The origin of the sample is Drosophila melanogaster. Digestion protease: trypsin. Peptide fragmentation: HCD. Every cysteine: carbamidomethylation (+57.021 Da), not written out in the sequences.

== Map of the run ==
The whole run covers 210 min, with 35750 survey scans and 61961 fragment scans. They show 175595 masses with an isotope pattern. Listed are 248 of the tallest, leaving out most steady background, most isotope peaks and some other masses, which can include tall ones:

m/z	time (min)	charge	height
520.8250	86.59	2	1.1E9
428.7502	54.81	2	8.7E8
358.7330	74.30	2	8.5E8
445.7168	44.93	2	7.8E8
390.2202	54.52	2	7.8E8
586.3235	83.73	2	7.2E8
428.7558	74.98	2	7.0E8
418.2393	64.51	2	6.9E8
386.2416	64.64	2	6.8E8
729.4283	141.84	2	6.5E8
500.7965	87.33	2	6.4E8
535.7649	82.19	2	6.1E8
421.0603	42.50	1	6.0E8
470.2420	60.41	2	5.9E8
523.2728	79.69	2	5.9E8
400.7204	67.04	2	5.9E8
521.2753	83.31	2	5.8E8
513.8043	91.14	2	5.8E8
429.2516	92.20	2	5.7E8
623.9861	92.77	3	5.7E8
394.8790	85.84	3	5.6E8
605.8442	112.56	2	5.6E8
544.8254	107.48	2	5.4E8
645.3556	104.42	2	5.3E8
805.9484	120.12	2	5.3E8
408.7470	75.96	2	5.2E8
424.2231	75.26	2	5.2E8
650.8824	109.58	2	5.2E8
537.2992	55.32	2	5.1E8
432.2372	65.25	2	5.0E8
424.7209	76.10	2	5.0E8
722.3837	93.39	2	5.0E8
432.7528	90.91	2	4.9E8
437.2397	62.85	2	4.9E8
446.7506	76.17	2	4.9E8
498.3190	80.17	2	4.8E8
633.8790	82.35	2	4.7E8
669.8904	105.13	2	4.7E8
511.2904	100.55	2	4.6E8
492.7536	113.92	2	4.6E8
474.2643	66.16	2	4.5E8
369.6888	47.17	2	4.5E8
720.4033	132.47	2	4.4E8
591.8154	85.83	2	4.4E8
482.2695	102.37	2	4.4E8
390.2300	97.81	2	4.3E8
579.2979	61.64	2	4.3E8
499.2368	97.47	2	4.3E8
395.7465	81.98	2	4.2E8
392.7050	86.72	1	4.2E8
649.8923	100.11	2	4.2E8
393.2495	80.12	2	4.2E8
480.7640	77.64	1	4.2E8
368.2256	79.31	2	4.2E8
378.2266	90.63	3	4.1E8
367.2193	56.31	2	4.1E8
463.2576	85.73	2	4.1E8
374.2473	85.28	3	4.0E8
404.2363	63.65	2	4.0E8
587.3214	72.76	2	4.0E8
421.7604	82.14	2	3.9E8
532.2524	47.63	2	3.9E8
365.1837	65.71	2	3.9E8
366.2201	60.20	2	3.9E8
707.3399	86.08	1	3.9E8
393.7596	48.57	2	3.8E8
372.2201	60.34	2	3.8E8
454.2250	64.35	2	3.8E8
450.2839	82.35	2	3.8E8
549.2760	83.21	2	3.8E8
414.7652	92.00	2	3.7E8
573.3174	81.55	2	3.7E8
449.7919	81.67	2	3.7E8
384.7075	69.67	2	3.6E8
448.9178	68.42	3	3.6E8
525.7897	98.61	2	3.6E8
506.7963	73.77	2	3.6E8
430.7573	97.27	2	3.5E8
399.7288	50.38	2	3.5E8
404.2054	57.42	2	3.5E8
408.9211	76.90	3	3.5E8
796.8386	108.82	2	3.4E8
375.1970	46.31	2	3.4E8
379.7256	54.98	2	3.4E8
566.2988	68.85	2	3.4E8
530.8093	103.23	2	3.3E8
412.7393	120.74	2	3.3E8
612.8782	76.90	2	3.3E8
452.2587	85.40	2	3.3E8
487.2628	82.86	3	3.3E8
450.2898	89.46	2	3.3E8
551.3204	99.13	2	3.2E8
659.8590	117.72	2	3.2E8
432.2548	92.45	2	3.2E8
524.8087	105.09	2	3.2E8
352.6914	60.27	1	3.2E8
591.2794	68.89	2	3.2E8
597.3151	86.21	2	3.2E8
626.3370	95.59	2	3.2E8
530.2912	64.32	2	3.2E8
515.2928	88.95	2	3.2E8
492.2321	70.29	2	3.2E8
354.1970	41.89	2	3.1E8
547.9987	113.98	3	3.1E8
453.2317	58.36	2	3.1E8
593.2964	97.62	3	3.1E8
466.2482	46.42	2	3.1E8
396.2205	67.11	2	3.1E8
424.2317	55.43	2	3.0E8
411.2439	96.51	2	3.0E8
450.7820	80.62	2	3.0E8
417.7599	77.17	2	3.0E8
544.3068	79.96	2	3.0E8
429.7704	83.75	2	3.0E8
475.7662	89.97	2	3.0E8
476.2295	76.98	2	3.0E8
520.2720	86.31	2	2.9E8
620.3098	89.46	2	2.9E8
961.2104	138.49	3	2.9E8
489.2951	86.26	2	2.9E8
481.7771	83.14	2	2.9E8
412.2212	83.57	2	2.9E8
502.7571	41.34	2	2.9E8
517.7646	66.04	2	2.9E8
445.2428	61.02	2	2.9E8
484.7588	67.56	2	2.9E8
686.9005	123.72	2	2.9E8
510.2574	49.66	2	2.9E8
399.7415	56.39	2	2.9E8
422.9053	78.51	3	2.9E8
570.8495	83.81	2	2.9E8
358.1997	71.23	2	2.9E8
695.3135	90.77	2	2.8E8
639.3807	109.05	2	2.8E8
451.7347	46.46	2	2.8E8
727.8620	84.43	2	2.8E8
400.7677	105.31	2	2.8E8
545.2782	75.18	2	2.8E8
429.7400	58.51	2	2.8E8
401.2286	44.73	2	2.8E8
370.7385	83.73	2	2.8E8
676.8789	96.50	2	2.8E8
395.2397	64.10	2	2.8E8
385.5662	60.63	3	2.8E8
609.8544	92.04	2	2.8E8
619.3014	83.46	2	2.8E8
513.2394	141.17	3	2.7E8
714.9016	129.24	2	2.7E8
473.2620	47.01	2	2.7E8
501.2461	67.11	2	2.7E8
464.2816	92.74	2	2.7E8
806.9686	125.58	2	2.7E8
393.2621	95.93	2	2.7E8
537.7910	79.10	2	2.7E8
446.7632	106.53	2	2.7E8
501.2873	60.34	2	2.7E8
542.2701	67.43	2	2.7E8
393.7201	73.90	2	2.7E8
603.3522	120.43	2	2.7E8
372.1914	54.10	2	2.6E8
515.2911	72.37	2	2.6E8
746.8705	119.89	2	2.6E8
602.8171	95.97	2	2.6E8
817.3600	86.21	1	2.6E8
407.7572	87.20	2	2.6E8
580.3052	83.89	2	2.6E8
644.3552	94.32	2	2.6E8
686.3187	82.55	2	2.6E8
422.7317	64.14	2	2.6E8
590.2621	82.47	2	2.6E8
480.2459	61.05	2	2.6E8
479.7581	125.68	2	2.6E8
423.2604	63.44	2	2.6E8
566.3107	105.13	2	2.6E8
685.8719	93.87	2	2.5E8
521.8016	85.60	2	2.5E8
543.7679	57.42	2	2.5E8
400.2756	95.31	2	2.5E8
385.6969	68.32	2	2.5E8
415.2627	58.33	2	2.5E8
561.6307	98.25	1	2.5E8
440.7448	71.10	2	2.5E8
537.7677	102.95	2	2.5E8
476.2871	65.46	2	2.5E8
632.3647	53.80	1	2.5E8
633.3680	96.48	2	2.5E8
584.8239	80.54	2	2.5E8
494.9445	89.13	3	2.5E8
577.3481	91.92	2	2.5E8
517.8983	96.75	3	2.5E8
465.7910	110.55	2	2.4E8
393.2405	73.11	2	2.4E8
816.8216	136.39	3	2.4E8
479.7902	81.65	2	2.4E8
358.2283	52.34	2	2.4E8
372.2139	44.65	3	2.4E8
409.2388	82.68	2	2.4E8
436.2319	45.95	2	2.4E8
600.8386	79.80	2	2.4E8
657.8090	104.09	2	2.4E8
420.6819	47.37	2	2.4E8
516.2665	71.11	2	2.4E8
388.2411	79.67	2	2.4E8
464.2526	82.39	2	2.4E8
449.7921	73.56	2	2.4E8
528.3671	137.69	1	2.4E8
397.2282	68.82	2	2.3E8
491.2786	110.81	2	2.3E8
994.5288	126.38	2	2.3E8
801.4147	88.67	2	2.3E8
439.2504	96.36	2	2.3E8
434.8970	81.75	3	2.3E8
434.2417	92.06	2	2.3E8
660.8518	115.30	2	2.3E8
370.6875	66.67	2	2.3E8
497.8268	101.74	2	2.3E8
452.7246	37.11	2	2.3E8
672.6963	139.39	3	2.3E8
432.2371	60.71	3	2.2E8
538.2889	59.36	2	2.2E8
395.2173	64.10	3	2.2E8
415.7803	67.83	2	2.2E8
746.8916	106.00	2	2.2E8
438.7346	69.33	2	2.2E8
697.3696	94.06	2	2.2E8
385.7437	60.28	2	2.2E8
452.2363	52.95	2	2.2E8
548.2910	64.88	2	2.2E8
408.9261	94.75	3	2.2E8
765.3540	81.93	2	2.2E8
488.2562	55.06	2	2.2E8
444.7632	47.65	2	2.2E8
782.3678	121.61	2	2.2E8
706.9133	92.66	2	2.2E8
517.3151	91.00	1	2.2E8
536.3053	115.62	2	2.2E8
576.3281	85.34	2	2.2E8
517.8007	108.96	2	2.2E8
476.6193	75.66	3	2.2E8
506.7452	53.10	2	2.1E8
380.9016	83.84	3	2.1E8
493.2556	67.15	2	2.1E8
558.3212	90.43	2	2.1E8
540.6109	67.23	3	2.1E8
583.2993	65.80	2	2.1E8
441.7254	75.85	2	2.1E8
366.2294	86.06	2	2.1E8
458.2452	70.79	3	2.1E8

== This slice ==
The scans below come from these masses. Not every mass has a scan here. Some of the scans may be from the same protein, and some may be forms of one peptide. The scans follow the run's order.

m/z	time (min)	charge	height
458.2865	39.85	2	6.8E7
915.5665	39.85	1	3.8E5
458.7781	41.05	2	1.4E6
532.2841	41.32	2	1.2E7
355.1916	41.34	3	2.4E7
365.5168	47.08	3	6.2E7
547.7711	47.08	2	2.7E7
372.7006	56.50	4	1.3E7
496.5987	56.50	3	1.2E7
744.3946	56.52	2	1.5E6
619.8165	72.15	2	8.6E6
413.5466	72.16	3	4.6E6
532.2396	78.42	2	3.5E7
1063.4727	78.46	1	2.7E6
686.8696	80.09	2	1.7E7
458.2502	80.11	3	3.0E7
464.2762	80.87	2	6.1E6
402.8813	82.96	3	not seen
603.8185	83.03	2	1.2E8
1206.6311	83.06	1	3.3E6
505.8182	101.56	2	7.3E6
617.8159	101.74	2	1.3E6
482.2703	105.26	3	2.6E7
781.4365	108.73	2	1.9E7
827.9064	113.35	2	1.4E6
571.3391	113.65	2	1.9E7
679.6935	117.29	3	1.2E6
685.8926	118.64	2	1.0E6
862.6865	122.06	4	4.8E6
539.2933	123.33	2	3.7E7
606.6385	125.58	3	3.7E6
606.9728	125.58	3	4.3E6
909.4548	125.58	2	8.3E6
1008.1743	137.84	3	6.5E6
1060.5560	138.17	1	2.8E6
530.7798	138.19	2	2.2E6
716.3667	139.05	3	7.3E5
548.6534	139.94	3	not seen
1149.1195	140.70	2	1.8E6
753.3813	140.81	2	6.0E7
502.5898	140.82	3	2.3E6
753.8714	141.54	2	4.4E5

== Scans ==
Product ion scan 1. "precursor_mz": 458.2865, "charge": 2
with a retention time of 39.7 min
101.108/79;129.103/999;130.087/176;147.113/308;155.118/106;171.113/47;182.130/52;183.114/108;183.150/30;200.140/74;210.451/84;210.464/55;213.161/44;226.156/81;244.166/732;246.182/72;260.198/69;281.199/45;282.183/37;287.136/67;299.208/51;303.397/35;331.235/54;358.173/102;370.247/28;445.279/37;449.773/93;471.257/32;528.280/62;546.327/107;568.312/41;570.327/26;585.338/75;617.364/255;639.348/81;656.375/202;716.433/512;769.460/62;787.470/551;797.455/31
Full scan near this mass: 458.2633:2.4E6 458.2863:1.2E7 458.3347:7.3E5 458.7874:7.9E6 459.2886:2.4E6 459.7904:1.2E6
Fragment matches: y1 (147.113), y2 (260.198), y3 (331.235), y4 (445.279), y5 (546.327), y6 (617.364), y7 (716.433), y8 (787.470), b2 (200.140), b3 (299.208), b4 (370.247), b6 (585.338), b7 (656.375), b8 (769.460), y1-H2O (129.103), y1-NH3 (130.087), b2-H2O (182.130), b2-NH3 (183.114), b3-H2O (281.199), b3-NH3 (282.183), b6-NH3 (568.312), b7-NH3 (639.348), a1 (101.108), parent-NH3²⁺ (449.773), internal-AV (171.113), internal-ATN (287.136), internal-ATNA (358.173)
Interpretation: KAVATNAIK - almost certain, 99%

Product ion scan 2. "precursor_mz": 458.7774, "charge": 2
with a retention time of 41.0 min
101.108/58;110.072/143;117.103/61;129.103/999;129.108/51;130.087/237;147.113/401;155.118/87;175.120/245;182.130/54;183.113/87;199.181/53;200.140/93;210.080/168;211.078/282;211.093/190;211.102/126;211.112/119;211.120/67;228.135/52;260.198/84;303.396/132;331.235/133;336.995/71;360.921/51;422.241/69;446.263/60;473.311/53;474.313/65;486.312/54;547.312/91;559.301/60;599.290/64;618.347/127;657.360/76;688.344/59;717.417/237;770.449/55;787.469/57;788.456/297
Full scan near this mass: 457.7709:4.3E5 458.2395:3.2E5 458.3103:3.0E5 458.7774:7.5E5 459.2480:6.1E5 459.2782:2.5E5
Relative to scan 1, the neutral mass is about 0.98 Da heavier. The peaks in common include scan 1's b2, y1, y2 and y3. Moved by the same mass: that scan's b7 to 657.360, b8 to 770.449, y4 to 446.263, y5 to 547.312, y6 to 618.347.
Fragment matches: y1 (147.113), y2 (260.198), y3 (331.235), y4 (446.263), y5 (547.312), y6 (618.347), y7 (717.417), y8 (788.456), b2 (200.140), b7 (657.360), b8 (770.449), y1-H2O (129.103), y1-NH3 (130.087), b2-H2O (182.130), b2-NH3 (183.113), a1 (101.108)
Interpretation: KAVATN[Deamidated]AIK - almost certain, 99%

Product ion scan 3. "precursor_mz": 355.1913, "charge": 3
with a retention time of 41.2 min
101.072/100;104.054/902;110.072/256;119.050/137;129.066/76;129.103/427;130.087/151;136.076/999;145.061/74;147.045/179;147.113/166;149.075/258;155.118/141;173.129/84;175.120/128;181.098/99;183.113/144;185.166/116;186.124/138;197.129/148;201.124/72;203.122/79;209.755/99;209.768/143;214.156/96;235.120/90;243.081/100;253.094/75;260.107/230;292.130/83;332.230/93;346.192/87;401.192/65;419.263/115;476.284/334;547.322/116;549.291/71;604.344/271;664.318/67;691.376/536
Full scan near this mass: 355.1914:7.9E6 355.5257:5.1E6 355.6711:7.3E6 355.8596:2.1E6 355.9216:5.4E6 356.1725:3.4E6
Fragment matches: y1 (147.113), y3 (332.230), y4 (419.263), y5 (476.284), y6 (547.322), y7 (604.344), y8 (691.376), y8²⁺ (346.192), b2 (260.107), y1-H2O (129.103), y1-NH3 (130.087), b2-NH3 (243.081), internal-GA (129.066), internal-SG (145.061), internal-IS-CO (173.129), internal-IS-H2O (183.113), internal-GK (186.124), internal-IS (201.124), immonium Q (101.072), immonium M (104.054)
Interpretation: MQISGAGSGKK - almost certain, 99%

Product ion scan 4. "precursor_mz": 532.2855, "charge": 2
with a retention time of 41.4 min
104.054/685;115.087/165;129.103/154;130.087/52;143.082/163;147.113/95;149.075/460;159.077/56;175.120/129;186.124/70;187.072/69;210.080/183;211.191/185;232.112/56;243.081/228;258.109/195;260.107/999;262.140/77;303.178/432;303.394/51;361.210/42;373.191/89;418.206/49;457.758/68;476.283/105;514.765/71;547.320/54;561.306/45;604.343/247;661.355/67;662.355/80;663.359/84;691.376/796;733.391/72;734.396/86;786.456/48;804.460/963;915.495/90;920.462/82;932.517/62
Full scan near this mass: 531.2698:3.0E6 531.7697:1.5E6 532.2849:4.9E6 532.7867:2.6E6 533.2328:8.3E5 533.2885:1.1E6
The same neutral mass as scan 3, in a different charge state and at about the same time. The peaks in common include that scan's b2, y1, y5, y6, y7 and y8.
Fragment matches: y1 (147.113), y5 (476.283), y6 (547.320), y7 (604.343), y8 (691.376), y9 (804.460), y10 (932.517), b2 (260.107), b3 (373.191), y1-H2O (129.103), y1-NH3 (130.087), y9-H2O (786.456), y10-NH3 (915.495), y10-H2O²⁺ (457.758), b2-NH3 (243.081), a2 (232.112), internal-GK (186.124), immonium M (104.054)
Interpretation: MQISGAGSGKK - almost certain, 99%

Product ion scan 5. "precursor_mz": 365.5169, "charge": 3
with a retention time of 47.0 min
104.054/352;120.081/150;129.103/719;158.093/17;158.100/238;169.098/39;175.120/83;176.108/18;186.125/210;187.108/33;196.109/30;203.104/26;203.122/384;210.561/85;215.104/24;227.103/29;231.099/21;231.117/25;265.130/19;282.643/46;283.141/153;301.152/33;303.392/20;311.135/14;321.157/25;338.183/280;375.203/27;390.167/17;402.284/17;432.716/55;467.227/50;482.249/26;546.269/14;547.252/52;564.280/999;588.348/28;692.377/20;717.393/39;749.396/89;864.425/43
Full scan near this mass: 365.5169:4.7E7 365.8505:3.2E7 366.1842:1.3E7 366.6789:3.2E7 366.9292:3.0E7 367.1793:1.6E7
Fragment matches: y1 (175.120), y2 (338.183), y3 (467.227), y4 (564.280), y4²⁺ (282.643), y5 (692.377), y6 (749.396), y6²⁺ (375.203), y7 (864.425), y7²⁺ (432.716), y8²⁺ (482.249), b2 (231.117), y1-NH3 (158.093), y2-NH3 (321.157), y4-H2O (546.269), y4-NH3 (547.252), a2 (203.122), internal-GK (186.125), internal-VD-CO (187.108), internal-VD (215.104), internal-PE (227.103), internal-DGK (301.152), internal-PEY (390.167), immonium M (104.054)
Interpretation: MVDGKPEYR - almost certain, 99%

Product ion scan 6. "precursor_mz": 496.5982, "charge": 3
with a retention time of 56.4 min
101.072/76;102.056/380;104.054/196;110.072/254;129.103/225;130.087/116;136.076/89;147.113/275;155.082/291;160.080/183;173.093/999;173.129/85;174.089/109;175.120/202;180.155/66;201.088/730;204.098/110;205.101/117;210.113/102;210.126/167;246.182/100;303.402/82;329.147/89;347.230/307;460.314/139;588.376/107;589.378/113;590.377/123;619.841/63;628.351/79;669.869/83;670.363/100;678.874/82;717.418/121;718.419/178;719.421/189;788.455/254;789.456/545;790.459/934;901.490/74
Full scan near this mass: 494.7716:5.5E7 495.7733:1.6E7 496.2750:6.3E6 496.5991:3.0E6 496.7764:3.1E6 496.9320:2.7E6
Fragment matches: y1 (175.120), y11²⁺ (628.351), y12²⁺ (678.874), y11-NH3²⁺ (619.841), y12-H2O²⁺ (669.869), y12-NH3²⁺ (670.363), a2 (205.101), immonium E (102.056), immonium M (104.054)
Interpretation: MTSDGRLPVAERR - highly likely, 90%

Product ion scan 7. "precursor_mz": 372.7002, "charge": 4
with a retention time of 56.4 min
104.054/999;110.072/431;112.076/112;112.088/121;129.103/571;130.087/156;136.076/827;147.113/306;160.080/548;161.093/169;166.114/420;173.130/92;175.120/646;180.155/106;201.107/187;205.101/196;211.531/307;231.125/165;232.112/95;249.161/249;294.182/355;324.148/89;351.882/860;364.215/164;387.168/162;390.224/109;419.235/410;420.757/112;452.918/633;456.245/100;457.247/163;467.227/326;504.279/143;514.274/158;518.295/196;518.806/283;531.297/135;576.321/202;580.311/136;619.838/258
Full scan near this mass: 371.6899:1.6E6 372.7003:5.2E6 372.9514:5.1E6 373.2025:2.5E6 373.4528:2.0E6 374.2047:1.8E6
Fragment matches: y1 (175.120), y2²⁺ (166.114), y4 (531.297), y6²⁺ (364.215), y7²⁺ (420.757), y9³⁺ (351.882), y10³⁺ (390.224), y11³⁺ (419.235), y12³⁺ (452.918), y4-NH3 (514.274), y9-NH3²⁺ (518.806), y10-NH3²⁺ (576.321), y11-NH3²⁺ (619.838), a2 (205.101), immonium M (104.054), immonium R-NH3 (112.088)
Interpretation: MTSDGRLPVAERR - almost certain, 99%

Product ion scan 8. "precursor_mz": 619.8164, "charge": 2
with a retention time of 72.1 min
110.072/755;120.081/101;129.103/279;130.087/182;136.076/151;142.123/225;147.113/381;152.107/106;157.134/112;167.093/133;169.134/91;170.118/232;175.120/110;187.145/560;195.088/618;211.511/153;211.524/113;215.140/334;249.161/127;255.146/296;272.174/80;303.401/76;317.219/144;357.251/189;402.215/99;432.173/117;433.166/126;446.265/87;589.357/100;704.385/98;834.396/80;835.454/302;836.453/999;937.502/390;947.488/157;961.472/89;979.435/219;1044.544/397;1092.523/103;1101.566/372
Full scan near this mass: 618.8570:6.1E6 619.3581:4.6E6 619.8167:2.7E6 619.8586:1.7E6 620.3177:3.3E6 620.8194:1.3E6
Fragment matches: y1 (147.113), y3 (317.219), y4 (446.265), y8 (947.488), y9 (1044.544), y10 (1101.566), b2 (195.088), b9 (979.435), b10 (1092.523), y1-H2O (129.103), y1-NH3 (130.087), a2 (167.093), immonium H (110.072)
Interpretation: HGPLQMEEGIK - almost certain, 99%

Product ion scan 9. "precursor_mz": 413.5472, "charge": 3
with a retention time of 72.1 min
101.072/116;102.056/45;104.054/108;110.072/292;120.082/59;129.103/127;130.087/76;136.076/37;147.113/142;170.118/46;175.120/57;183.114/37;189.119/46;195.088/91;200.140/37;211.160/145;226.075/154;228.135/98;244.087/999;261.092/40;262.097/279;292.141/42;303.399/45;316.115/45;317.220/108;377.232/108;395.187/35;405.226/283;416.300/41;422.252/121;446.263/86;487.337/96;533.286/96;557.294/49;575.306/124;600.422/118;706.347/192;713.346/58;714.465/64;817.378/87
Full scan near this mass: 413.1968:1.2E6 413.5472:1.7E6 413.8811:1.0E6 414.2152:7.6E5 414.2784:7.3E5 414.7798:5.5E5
The same neutral mass as scan 8, at another charge and at about the same time. The peaks in common include scan 8's b2, y1, y3 and y4.
Fragment matches: y1 (147.113), y3 (317.220), y4 (446.263), y5 (575.306), y6 (706.347), b2 (195.088), b3 (292.141), b4 (405.226), b5 (533.286), y1-H2O (129.103), y1-NH3 (130.087), y5-H2O (557.294), y7-NH3 (817.378), a4 (377.232), internal-EEG (316.115), immonium Q (101.072), immonium E (102.056), immonium M (104.054), immonium H (110.072)
Interpretation: HGPLQMEEGIK - almost certain, 99%

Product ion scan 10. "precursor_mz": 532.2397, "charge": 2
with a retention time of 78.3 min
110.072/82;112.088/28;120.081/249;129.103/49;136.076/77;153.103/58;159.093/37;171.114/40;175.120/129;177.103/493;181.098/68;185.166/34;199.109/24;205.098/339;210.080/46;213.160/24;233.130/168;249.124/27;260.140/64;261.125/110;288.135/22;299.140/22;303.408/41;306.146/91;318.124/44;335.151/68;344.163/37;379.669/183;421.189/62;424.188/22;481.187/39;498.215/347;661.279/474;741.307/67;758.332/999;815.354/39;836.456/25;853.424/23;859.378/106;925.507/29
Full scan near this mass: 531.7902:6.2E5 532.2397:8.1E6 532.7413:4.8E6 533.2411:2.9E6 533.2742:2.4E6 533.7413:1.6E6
Fragment matches: y1 (175.120), y2 (335.151), y3 (498.215), y4 (661.279), y5 (758.332), y5²⁺ (379.669), y6 (859.378), b2 (205.098), b3 (306.146), y2-NH3 (318.124), y3-NH3 (481.187), y5-NH3 (741.307), y6-H2O²⁺ (421.189), b3-H2O (288.135), a2 (177.103), internal-TP-CO (171.114), internal-TP-H2O (181.098), internal-TP (199.109), internal-PY-CO (233.130), internal-FT (249.124), internal-PY (261.125), internal-PYY (424.188), immonium R-NH3 (112.088), immonium F (120.081), immonium Y (136.076)
Interpretation: GFTPYYCR - almost certain, 99%

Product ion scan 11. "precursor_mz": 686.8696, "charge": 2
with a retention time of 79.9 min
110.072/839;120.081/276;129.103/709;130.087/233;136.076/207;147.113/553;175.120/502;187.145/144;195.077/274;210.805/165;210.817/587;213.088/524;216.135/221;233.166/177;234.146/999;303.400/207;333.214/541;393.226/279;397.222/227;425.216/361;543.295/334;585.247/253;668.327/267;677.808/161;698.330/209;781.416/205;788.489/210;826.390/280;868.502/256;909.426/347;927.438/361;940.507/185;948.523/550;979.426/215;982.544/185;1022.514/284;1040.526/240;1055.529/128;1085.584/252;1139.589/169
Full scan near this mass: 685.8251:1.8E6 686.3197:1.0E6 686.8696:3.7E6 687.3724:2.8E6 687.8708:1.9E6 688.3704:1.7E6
Fragment matches: y1 (147.113), y2 (234.146), y3 (333.214), y7 (788.489), y8 (948.523), y9 (1085.584), y9²⁺ (543.295), b4 (425.216), b5 (585.247), b6 (698.330), b7 (826.390), b8 (927.438), b9 (1040.526), b10 (1139.589), y1-H2O (129.103), y1-NH3 (130.087), y2-H2O (216.135), b8-H2O (909.426), b9-H2O (1022.514), a4 (397.222), immonium H (110.072)
Interpretation: SSLHCIQTIVSK - almost certain, 99%

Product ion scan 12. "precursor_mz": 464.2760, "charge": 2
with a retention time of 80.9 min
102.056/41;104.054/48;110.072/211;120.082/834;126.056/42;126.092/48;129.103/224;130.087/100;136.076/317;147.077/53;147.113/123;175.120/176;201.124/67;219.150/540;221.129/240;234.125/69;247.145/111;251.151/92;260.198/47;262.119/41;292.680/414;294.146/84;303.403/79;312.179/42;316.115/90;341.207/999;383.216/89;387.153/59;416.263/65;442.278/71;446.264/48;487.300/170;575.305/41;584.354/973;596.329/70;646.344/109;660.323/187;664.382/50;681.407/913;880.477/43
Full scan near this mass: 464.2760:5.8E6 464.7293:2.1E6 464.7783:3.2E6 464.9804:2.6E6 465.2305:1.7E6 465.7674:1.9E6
Fragment matches: y1 (175.120), y3 (416.263), y4 (487.300), y5 (584.354), y5²⁺ (292.680), y6 (681.407), y6²⁺ (341.207), b2 (247.145), y6-NH3 (664.382), a2 (219.150), immonium F (120.082)
Interpretation: FVPPALQR - almost certain, 99%

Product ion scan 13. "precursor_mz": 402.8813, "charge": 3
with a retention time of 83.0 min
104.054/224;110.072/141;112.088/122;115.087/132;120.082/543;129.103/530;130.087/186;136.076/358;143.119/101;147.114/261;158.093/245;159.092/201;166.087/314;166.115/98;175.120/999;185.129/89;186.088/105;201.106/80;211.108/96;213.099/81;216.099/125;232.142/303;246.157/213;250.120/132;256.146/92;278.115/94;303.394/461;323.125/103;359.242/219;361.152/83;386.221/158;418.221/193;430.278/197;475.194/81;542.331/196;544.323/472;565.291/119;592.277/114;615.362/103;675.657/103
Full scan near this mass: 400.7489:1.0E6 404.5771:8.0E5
Fragment matches: y1 (175.120), y2 (246.157), y3 (359.242), y4 (430.278), y5 (544.323), y6 (615.362), b2 (278.115), b5 (592.277), y1-NH3 (158.093), b3-H2O (361.152), b4-H2O (475.194), a2 (250.120), immonium R-NH3 (112.088), immonium Y (136.076)
Interpretation: NYTNVANALAR - almost certain, 99%

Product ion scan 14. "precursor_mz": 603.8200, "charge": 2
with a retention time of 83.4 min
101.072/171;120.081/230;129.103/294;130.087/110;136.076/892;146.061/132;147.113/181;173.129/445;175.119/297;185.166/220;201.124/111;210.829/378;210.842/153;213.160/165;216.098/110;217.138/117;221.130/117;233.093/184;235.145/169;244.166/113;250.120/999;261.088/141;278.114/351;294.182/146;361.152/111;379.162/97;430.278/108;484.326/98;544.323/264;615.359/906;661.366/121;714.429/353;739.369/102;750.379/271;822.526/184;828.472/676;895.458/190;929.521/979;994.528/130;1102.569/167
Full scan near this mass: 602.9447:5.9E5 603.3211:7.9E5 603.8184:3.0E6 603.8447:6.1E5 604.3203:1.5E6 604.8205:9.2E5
Same neutral mass as scan 13, at another charge and at about the same time. The peaks in common include scan 13's b2, y1, y4, y5 and y6.
Fragment matches: y1 (175.119), y4 (430.278), y5 (544.323), y6 (615.359), y7 (714.429), y8 (828.472), y9 (929.521), b2 (278.114), b3 (379.162), b2-NH3 (261.088), b3-H2O (361.152), a2 (250.120), internal-TN (216.098), immonium Y (136.076)
Interpretation: NYTNVANALAR - almost certain, 99%

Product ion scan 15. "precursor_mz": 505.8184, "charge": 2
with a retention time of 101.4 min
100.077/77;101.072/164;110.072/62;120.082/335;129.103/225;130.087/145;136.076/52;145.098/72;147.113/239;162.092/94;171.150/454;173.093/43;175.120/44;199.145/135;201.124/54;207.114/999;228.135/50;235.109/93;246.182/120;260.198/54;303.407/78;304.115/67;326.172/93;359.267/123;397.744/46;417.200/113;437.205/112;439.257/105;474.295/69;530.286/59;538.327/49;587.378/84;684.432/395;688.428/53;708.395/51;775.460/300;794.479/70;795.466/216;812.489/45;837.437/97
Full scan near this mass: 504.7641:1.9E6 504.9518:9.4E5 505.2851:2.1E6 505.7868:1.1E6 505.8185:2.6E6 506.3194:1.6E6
Fragment matches: y1 (147.113), y2 (246.182), y3 (359.267), y4 (474.295), y5 (587.378), y6 (684.432), y7 (812.489), b2 (199.145), y1-H2O (129.103), y1-NH3 (130.087), y7-H2O (794.479), y7-NH3 (795.466), y7-H2O²⁺ (397.744), a2 (171.150), internal-PLD (326.172), internal-PLDL (439.257), internal-PLDLV (538.327), immonium Q (101.072)
Interpretation: VVQPLDLVK - almost certain, 99%

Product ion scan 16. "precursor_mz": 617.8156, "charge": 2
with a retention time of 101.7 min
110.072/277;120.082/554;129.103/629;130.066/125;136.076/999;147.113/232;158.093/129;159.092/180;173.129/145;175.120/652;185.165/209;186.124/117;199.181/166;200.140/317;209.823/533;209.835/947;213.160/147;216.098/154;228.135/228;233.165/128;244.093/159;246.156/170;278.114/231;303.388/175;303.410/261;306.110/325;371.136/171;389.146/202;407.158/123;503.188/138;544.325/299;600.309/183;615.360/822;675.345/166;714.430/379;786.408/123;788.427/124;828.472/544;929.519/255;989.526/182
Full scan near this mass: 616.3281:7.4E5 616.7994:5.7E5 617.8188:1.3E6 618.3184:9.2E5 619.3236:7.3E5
Compared with scan 14, this peptide measures about 27.99 Da heavier. The peaks in common include scan 14's y1, y5, y6, y7, y8 and y9. Moved by the same mass: scan 14's b2 to 306.110, b3 to 407.158.
Fragment matches: y1 (175.120), y2 (246.156), y5 (544.325), y6 (615.360), y7 (714.430), y8 (828.472), y9 (929.519), b2 (306.110), b3 (407.158), y1-NH3 (158.093), b3-H2O (389.146), b4-H2O (503.188), a2 (278.114), internal-TN (216.098), immonium Y (136.076)
Interpretation: [Formyl]-NYTNVANALAR - highly likely, 90%

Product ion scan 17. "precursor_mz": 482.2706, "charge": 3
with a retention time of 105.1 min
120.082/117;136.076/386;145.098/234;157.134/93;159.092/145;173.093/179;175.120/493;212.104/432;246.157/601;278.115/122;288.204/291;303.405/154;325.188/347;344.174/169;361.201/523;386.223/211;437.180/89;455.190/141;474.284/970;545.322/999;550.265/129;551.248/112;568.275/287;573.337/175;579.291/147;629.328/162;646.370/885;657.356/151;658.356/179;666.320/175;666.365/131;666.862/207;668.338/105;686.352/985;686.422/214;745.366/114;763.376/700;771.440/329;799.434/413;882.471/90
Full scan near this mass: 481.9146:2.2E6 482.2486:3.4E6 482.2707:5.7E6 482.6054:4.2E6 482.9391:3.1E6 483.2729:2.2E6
Fragment matches: y1 (175.120), y2 (361.201), y3 (474.284), y4 (545.322), y5 (646.370), y11²⁺ (666.365), b5 (629.328), b6 (686.352), b7 (799.434), y2-NH3 (344.174), y11-H2O²⁺ (657.356), b6-H2O (668.338), b8-H2O (882.471), a6 (658.356), a7 (771.440), internal-TA-CO (145.098), internal-TA (173.093), immonium W (159.092), y11²⁺ isotope (666.862)
Interpretation: ITREEGLTALWR - almost certain, 99%
Probably mixed in: ENPNLIPSAFDAR, 3+, precursor 481.92. Ions: y2 (246.157), b4 (455.190), b5 (568.275), y5 (579.291), y6 (666.320), y7 (763.376)

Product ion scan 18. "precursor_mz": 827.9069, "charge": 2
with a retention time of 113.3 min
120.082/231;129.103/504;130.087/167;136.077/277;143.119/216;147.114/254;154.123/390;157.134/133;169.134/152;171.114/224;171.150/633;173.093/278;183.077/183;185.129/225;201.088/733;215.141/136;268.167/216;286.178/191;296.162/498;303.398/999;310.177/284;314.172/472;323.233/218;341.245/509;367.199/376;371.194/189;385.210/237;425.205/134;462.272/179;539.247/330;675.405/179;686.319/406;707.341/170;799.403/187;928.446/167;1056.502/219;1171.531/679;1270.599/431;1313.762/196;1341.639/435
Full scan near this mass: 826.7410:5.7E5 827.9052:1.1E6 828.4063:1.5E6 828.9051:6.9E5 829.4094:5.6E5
Fragment matches: y1 (147.114), y2 (310.177), y3 (425.205), y4 (539.247), y5 (686.319), y6 (799.403), y7 (928.446), y8 (1056.502), y9 (1171.531), y10 (1270.599), y11 (1341.639), b2 (201.088), b3 (314.172), b4 (385.210), y1-H2O (129.103), y1-NH3 (130.087), b2-H2O (183.077), b3-H2O (296.162), b4-H2O (367.199), a2 (173.093), a3 (286.178), internal-AV-CO (143.119), internal-AI-CO (157.134), internal-AV (171.114), internal-AI (185.129), internal-QEL (371.194), immonium F (120.082), immonium Y (136.077)
Interpretation: EAIAVDQELFNDYK - almost certain, 99%

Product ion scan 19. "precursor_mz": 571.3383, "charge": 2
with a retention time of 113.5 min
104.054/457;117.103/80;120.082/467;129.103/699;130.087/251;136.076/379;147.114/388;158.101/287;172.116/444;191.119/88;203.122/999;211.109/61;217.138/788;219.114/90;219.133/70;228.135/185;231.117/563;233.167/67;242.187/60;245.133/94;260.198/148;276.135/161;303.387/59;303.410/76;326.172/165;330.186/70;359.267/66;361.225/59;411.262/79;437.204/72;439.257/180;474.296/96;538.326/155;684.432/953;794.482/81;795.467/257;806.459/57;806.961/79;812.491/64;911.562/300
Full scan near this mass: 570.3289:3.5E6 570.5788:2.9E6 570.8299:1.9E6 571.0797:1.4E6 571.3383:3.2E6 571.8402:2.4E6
Against scan 15, this peptide measures about 131.04 Da heavier. Recurring here: scan 15's y1, y3, y4, y6 and y7. Moved by the same mass: scan 15's b2 to 330.186 (b3 here).
Fragment matches: y1 (147.114), y3 (359.267), y4 (474.296), y6 (684.432), y7 (812.491), y8 (911.562), b2 (231.117), b3 (330.186), y1-H2O (129.103), y1-NH3 (130.087), y7-H2O (794.482), y7-NH3 (795.467), a2 (203.122), internal-VQ (228.135), internal-PLD (326.172), internal-PLDL (439.257), internal-PLDLV (538.326), immonium M (104.054)
Interpretation: MVVQPLDLVK - almost certain, 98%

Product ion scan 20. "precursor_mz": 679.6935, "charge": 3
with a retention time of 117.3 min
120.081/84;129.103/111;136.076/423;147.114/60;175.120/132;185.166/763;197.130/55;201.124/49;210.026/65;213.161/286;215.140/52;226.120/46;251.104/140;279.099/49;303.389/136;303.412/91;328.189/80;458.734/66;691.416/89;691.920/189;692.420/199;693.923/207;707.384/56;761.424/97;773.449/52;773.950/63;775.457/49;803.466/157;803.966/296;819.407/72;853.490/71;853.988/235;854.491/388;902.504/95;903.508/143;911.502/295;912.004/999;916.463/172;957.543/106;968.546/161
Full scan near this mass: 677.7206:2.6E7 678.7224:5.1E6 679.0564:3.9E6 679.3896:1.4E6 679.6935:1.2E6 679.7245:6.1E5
Fragment matches: y1 (147.114), y7 (819.407), y8 (916.463), y8²⁺ (458.734), b6 (761.424), b8 (957.543), y1-H2O (129.103), immonium Y (136.076)
Interpretation: KYELNLPVYPGNELCVK as its M+1 isotope - highly likely, 85%; else something unlisted - less likely, 15%

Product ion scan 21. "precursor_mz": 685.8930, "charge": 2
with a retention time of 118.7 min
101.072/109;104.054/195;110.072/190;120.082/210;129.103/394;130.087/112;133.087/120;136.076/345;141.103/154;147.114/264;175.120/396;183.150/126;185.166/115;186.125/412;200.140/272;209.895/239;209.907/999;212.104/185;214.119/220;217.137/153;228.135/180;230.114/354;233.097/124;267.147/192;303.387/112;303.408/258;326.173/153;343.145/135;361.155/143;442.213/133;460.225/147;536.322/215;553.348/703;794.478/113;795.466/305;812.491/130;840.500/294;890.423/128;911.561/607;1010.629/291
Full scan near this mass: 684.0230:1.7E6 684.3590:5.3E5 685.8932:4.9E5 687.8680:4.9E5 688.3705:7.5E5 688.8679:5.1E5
Compared with scan 19, this peptide measures about 229.11 Da heavier. Shared peaks include that scan's y1, y7 and y8. Moved by the same mass: that scan's b2 to 460.225 (b5 here).
Fragment matches: y1 (147.114), y7 (812.491), y8 (911.561), y9 (1010.629), b3 (230.114), b4 (361.155), b5 (460.225), y1-H2O (129.103), y1-NH3 (130.087), y7-H2O (794.478), y7-NH3 (795.466), b3-H2O (212.104), b4-H2O (343.145), b5-H2O (442.213), a2 (101.072), internal-PLD (326.173), immonium M (104.054)
Interpretation: GATMVVQPLDLVK - highly likely, 90%

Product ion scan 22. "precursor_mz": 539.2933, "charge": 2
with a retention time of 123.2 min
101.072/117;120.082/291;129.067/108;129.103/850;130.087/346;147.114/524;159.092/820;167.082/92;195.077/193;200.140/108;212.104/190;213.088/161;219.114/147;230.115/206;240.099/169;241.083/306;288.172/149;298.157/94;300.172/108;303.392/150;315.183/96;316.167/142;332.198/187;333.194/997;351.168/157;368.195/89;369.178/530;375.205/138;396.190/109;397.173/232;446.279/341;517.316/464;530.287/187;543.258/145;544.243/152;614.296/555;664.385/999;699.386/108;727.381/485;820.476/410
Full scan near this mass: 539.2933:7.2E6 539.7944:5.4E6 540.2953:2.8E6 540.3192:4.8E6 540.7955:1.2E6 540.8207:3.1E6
Fragment matches: y1 (147.114), y2 (333.194), y3 (446.279), y4 (517.316), y5 (664.385), y7 (820.476), y1-H2O (129.103), y1-NH3 (130.087), y2-H2O (315.183), y2-NH3 (316.167), b2-H2O (240.099), b2-NH3 (241.083), b4-H2O (396.190), b4-NH3 (397.173), b5-H2O (543.258), b5-NH3 (544.243), b6-H2O (614.296), b7-H2O (727.381), a1 (101.072), a2 (230.115), parent-H2O²⁺ (530.287), internal-FA (219.114), internal-LW (300.172), internal-FAL (332.198), internal-GVFA (375.205), immonium F (120.082), immonium W (159.092)
Interpretation: QEGVFALWK - almost certain, 99%

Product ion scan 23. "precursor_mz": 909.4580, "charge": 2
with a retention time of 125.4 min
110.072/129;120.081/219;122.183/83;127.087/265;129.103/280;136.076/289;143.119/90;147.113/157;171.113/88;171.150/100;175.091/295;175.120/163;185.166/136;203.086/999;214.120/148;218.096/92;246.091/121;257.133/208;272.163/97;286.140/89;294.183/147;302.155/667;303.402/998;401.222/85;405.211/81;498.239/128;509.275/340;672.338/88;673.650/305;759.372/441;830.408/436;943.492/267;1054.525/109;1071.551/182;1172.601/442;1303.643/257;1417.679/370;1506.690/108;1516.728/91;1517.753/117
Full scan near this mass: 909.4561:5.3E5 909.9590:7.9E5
Fragment matches: y1 (147.113), y2 (294.183), y4 (509.275), y5 (672.338), y6 (759.372), y7 (830.408), y8 (943.492), y9 (1071.551), y10 (1172.601), y11 (1303.643), y12 (1417.679), b2 (203.086), b3 (302.155), b4 (401.222), y1-H2O (129.103), y3-NH3 (405.211), y9-NH3 (1054.525), b5-NH3 (498.239), a2 (175.091), internal-VN (214.120), internal-NM-CO (218.096), internal-NM (246.091), internal-LAS (272.163), immonium F (120.081), immonium Y (136.076)
Interpretation: AMVVNMTQLASYSQFK - almost certain, 99%

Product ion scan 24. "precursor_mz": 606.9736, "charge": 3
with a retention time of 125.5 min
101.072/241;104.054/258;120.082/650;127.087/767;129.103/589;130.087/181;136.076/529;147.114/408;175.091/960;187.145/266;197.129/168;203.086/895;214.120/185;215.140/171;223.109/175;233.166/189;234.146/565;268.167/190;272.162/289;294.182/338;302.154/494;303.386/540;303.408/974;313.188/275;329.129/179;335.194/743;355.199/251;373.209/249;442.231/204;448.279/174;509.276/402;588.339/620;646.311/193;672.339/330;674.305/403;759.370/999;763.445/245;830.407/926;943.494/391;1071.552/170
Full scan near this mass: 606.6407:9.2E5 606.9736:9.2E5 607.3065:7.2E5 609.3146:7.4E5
Fragment matches: y1 (147.114), y2 (294.182), y4 (509.276), y5 (672.339), y6 (759.370), y7 (830.407), y8 (943.494), y9 (1071.552), b2 (203.086), b3 (302.154), b6 (646.311), y1-H2O (129.103), y1-NH3 (130.087), a2 (175.091), internal-VN (214.120), internal-LAS (272.162), internal-VVN (313.188), immonium Q (101.072), immonium M (104.054), immonium F (120.082), immonium Y (136.076)
Interpretation: AMVVNMTQLASYSQFK as its M+1 isotope - almost certain, 99%

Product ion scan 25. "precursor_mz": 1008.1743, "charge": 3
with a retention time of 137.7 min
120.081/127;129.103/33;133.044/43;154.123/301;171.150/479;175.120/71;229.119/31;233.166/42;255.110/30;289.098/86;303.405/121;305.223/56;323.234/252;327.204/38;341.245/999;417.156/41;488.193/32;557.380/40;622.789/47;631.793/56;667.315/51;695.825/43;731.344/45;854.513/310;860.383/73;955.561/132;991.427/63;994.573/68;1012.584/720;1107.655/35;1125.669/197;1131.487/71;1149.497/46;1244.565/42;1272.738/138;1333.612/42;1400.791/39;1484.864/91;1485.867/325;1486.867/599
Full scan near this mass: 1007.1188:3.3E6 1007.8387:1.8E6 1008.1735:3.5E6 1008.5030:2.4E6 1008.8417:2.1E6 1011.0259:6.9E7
Fragment matches: y1 (175.120), y5 (557.380), y8 (854.513), y9 (955.561), y10 (1012.584), y11 (1125.669), y12 (1272.738), y14 (1400.791), b9 (860.383), b10 (991.427), b12 (1149.497), b14 (1333.612), y10-H2O (994.573), y11-H2O (1107.655), b12-H2O (1131.487), b13-H2O (1244.565), internal-GAC (289.098), immonium F (120.081), immonium C(cam) (133.044)
Interpretation: SPGITDSMAMGTIAGACGAFIGTPAEVALVR as its M+1 isotope - highly likely, 90%

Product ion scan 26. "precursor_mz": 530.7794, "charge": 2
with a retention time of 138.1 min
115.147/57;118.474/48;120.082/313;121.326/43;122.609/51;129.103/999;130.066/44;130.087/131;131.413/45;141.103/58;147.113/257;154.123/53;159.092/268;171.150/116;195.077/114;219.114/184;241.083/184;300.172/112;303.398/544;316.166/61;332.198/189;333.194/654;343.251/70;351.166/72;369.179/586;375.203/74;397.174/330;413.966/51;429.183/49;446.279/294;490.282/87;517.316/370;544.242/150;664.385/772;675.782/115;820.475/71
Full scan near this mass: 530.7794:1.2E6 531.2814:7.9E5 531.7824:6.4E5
Relative to scan 22, this peptide measures about 17.03 Da lighter. Recurring here: scan 22's y1, y2, y3, y4, y5 and y7.
Fragment matches: y1 (147.113), y2 (333.194), y3 (446.279), y4 (517.316), y5 (664.385), y7 (820.475), b2 (241.083), b4 (397.174), b5 (544.242), y1-H2O (129.103), y1-NH3 (130.087), y2-NH3 (316.166), a4 (369.179), internal-FA (219.114), internal-LW (300.172), internal-FAL (332.198), internal-GVFA (375.203), immonium F (120.082), immonium W (159.092)
Interpretation: [Gln->pyro-Glu]-QEGVFALWK - almost certain, 99%

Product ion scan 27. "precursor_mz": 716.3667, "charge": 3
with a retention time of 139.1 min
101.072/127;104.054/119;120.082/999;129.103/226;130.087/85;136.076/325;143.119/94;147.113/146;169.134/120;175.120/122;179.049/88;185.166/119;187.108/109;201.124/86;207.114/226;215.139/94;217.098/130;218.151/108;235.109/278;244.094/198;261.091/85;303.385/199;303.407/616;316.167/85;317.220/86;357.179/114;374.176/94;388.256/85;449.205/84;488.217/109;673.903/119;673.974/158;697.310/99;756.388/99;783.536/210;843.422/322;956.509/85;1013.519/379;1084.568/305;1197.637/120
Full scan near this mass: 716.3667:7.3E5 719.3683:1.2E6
Fragment matches: y1 (147.113), y2 (218.151), y3 (317.220), y4 (388.256), y7 (756.388), y8 (843.422), y9 (956.509), y10 (1013.519), y11 (1084.568), y12 (1197.637), b2 (235.109), b4 (449.205), y1-H2O (129.103), y1-NH3 (130.087), y2-NH3 (201.124), b2-H2O (217.098), b3-H2O (316.167), a2 (207.114), internal-SV (187.108), internal-DQ (244.094), internal-ME (261.091), internal-DQL (357.179), internal-LME (374.176), internal-DQLM (488.217), immonium Q (101.072), immonium M (104.054), immonium F (120.082)
Interpretation: FSVDQLMELAGLSCAHAVAK - highly likely, 90%

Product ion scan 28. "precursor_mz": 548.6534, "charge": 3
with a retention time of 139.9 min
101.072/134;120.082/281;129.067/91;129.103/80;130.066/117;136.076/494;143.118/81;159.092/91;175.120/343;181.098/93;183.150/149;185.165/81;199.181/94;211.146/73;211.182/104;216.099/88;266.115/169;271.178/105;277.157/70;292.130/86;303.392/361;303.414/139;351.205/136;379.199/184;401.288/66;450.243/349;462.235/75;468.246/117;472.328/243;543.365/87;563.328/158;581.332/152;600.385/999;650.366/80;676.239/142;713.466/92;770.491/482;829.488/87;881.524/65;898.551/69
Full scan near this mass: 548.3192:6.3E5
Fragment matches: y1 (175.120), y3 (401.288), y4 (472.328), y5 (543.365), y6 (600.385), y7 (713.466), y8 (770.491), y9 (898.551), b5 (468.246), b6 (581.332), y2-NH3 (271.178), y9-NH3 (881.524), b3-H2O (266.115), b4-H2O (379.199), internal-GA (129.067), internal-PL-CO (183.150), internal-PL (211.146), internal-LY (277.157), internal-YQ (292.130), internal-LYQG (462.235), immonium Q (101.072), immonium Y (136.076)
Interpretation: EGPLALYQGIGAALLR as its M+2 isotope - almost certain, 99%

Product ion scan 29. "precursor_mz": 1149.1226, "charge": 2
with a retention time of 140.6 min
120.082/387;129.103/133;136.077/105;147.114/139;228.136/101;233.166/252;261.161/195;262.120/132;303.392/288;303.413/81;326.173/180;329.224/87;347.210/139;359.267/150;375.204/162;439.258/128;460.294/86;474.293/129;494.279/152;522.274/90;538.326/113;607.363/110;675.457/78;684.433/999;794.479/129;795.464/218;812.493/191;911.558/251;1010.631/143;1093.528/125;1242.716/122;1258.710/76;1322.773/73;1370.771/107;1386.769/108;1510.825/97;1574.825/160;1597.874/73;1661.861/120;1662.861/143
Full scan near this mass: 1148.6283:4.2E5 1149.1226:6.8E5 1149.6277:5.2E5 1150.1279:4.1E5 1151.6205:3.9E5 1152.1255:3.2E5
Fragment matches: y1 (147.114), y3 (359.267), y4 (474.293), y6 (684.433), y7 (812.493), y8 (911.558), y9 (1010.631), y11 (1242.716), y13 (1370.771), y15 (1574.825), y16 (1661.861), b2 (261.161), b5 (522.274), y1-H2O (129.103), y7-H2O (794.479), y7-NH3 (795.464), y16-CH4SO (1597.874), a2 (233.166), a5 (494.279), internal-VQ (228.136), internal-FGG (262.120), internal-PLD (326.173), internal-LFGG (375.204), internal-PLDL (439.258), internal-PLDLV (538.326), immonium F (120.082), y16 isotope (1662.861)
Interpretation: FLFGGLSGM[Oxidation]GATMVVQPLDLVK as its M+1 isotope - about even, 55%; else FLFGGLSGMGATM[Oxidation]VVQPLDLVK as its M+1 isotope - about even, 45%

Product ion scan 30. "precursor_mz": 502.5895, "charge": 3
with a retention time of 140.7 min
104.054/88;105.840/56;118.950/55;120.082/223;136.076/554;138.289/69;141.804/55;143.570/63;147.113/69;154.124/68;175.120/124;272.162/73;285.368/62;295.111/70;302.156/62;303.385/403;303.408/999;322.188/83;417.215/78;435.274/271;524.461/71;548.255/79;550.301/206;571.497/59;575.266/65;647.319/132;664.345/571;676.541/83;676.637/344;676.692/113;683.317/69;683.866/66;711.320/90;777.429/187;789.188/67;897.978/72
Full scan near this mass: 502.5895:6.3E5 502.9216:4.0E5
Fragment matches: y1 (175.120), y2 (322.188), y3 (435.274), y4 (550.301), y5 (664.345), y6 (777.429), b3 (302.156), y5-NH3 (647.319), b5-H2O (548.255), b6-H2O (711.320), internal-MY (295.111), immonium M (104.054), immonium F (120.082), immonium Y (136.076)
Interpretation: LGMYTYLNDLFR - almost certain, 99%

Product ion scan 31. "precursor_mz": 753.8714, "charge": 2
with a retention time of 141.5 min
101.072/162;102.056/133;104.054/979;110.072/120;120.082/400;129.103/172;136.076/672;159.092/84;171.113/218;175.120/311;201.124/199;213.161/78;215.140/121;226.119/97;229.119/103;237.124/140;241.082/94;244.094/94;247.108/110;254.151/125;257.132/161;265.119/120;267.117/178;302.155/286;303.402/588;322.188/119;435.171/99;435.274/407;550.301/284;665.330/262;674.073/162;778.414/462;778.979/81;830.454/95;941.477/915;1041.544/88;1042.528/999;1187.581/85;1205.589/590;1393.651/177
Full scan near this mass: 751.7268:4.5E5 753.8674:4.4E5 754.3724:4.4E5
Compared with scan 30, this peptide measures about 0.98 Da heavier. Shared peaks include scan 30's b3, y1, y2, y3 and y4. Shifted by that mass: scan 30's y5 to 665.330, y6 to 778.414.
Fragment matches: y1 (175.120), y2 (322.188), y3 (435.274), y4 (550.301), y5 (665.330), y6 (778.414), y7 (941.477), y8 (1042.528), y9 (1205.589), y11 (1393.651), b2 (171.113), b3 (302.155), y9-H2O (1187.581), internal-LN[Deamidated]-CO (201.124), internal-LN[Deamidated] (229.119), internal-YT-CO (237.124), internal-YT-H2O (247.108), internal-YT (265.119), immonium M (104.054), immonium F (120.082), immonium Y (136.076)
Interpretation: LGMYTYLN[Deamidated]DLFR - almost certain, 99%

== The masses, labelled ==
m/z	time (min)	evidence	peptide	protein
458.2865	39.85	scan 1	KAVATNAIK	Mitochondrial 2-oxoglutarate/malate carrier protein (Q9VAJ9)
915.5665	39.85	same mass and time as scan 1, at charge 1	KAVATNAIK	Mitochondrial 2-oxoglutarate/malate carrier protein (Q9VAJ9)
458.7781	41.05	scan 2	KAVATN[Deamidated]AIK	Mitochondrial 2-oxoglutarate/malate carrier protein (Q9VAJ9)
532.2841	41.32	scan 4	MQISGAGSGKK	Mitochondrial 2-oxoglutarate/malate carrier protein (Q9VAJ9)
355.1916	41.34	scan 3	MQISGAGSGKK	Mitochondrial 2-oxoglutarate/malate carrier protein (Q9VAJ9)
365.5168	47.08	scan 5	MVDGKPEYR	Mitochondrial 2-oxoglutarate/malate carrier protein (Q9VAJ9)
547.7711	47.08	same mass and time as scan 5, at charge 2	MVDGKPEYR	Mitochondrial 2-oxoglutarate/malate carrier protein (Q9VAJ9)
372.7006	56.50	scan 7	MTSDGRLPVAERR	Mitochondrial 2-oxoglutarate/malate carrier protein (Q9VAJ9)
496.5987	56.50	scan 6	MTSDGRLPVAERR	Mitochondrial 2-oxoglutarate/malate carrier protein (Q9VAJ9)
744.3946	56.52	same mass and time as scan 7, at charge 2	MTSDGRLPVAERR	Mitochondrial 2-oxoglutarate/malate carrier protein (Q9VAJ9)
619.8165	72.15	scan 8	HGPLQMEEGIK	Mitochondrial 2-oxoglutarate/malate carrier protein (Q9VAJ9)
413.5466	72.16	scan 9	HGPLQMEEGIK	Mitochondrial 2-oxoglutarate/malate carrier protein (Q9VAJ9)
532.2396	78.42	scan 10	GFTPYYCR	Mitochondrial 2-oxoglutarate/malate carrier protein (Q9VAJ9)
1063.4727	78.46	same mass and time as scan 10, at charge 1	GFTPYYCR	Mitochondrial 2-oxoglutarate/malate carrier protein (Q9VAJ9)
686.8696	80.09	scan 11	SSLHCIQTIVSK	Mitochondrial 2-oxoglutarate/malate carrier protein (Q9VAJ9)
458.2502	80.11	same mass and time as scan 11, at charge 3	SSLHCIQTIVSK	Mitochondrial 2-oxoglutarate/malate carrier protein (Q9VAJ9)
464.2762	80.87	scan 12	FVPPALQR	Naxe
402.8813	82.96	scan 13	NYTNVANALAR	Mitochondrial 2-oxoglutarate/malate carrier protein (Q9VAJ9)
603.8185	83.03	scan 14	NYTNVANALAR	Mitochondrial 2-oxoglutarate/malate carrier protein (Q9VAJ9)
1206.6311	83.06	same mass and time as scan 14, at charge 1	NYTNVANALAR	Mitochondrial 2-oxoglutarate/malate carrier protein (Q9VAJ9)
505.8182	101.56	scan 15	VVQPLDLVK	Mitochondrial 2-oxoglutarate/malate carrier protein (Q9VAJ9)
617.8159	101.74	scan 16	[Formyl]-NYTNVANALAR	Mitochondrial 2-oxoglutarate/malate carrier protein (Q9VAJ9)
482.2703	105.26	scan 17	ITREEGLTALWR	Mitochondrial 2-oxoglutarate/malate carrier protein (Q9VAJ9)
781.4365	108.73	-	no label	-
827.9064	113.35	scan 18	EAIAVDQELFNDYK	Naxe
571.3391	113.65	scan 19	MVVQPLDLVK	Mitochondrial 2-oxoglutarate/malate carrier protein (Q9VAJ9)
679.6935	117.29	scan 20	KYELNLPVYPGNELCVK as its M+1 isotope	Naxe
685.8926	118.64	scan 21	GATMVVQPLDLVK	Mitochondrial 2-oxoglutarate/malate carrier protein (Q9VAJ9)
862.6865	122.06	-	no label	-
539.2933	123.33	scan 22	QEGVFALWK	Mitochondrial 2-oxoglutarate/malate carrier protein (Q9VAJ9)
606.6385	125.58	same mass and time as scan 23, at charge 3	AMVVNMTQLASYSQFK	Mitochondrial 2-oxoglutarate/malate carrier protein (Q9VAJ9)
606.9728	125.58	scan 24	AMVVNMTQLASYSQFK as its M+1 isotope	Mitochondrial 2-oxoglutarate/malate carrier protein (Q9VAJ9)
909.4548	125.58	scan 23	AMVVNMTQLASYSQFK	Mitochondrial 2-oxoglutarate/malate carrier protein (Q9VAJ9)
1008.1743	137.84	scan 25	SPGITDSMAMGTIAGACGAFIGTPAEVALVR as its M+1 isotope	Mitochondrial 2-oxoglutarate/malate carrier protein (Q9VAJ9)
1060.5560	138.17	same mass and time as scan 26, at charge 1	[Gln->pyro-Glu]-QEGVFALWK	Mitochondrial 2-oxoglutarate/malate carrier protein (Q9VAJ9)
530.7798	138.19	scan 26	[Gln->pyro-Glu]-QEGVFALWK	Mitochondrial 2-oxoglutarate/malate carrier protein (Q9VAJ9)
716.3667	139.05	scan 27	FSVDQLMELAGLSCAHAVAK	Naxe
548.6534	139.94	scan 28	EGPLALYQGIGAALLR as its M+2 isotope	Mitochondrial 2-oxoglutarate/malate carrier protein (Q9VAJ9)
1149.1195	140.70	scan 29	FLFGGLSGM[Oxidation]GATMVVQPLDLVK as its M+1 isotope (site uncertain)	Mitochondrial 2-oxoglutarate/malate carrier protein (Q9VAJ9)
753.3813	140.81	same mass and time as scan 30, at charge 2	LGMYTYLNDLFR	Mitochondrial 2-oxoglutarate/malate carrier protein (Q9VAJ9)
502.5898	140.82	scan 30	LGMYTYLNDLFR	Mitochondrial 2-oxoglutarate/malate carrier protein (Q9VAJ9)
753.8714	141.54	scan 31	LGMYTYLN[Deamidated]DLFR	Mitochondrial 2-oxoglutarate/malate carrier protein (Q9VAJ9)

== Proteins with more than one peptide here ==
- Scans 1, 2, 3, 4, 5, 6, 7, 8, 9, 10, 11, 13, 14, 15, 16, 17, 19, 21, 22, 23, 24, 25, 26, 28, 29, 30 and 31: 18 peptides of Mitochondrial 2-oxoglutarate/malate carrier protein (Dmel\CG1907, Q9VAJ9). These scans cover residues 12-42, 45-55, 59-86, 95-106, 112-178, 187-202, 207-217, 249-257 and 269-285 of its 317 residues.
- Scans 12, 18, 20 and 27: 4 peptides of NAD(P)H-hydrate epimerase (Naxe, Q9W2Y3). These scans cover residues 10-43 and 205-229 of its 230 residues.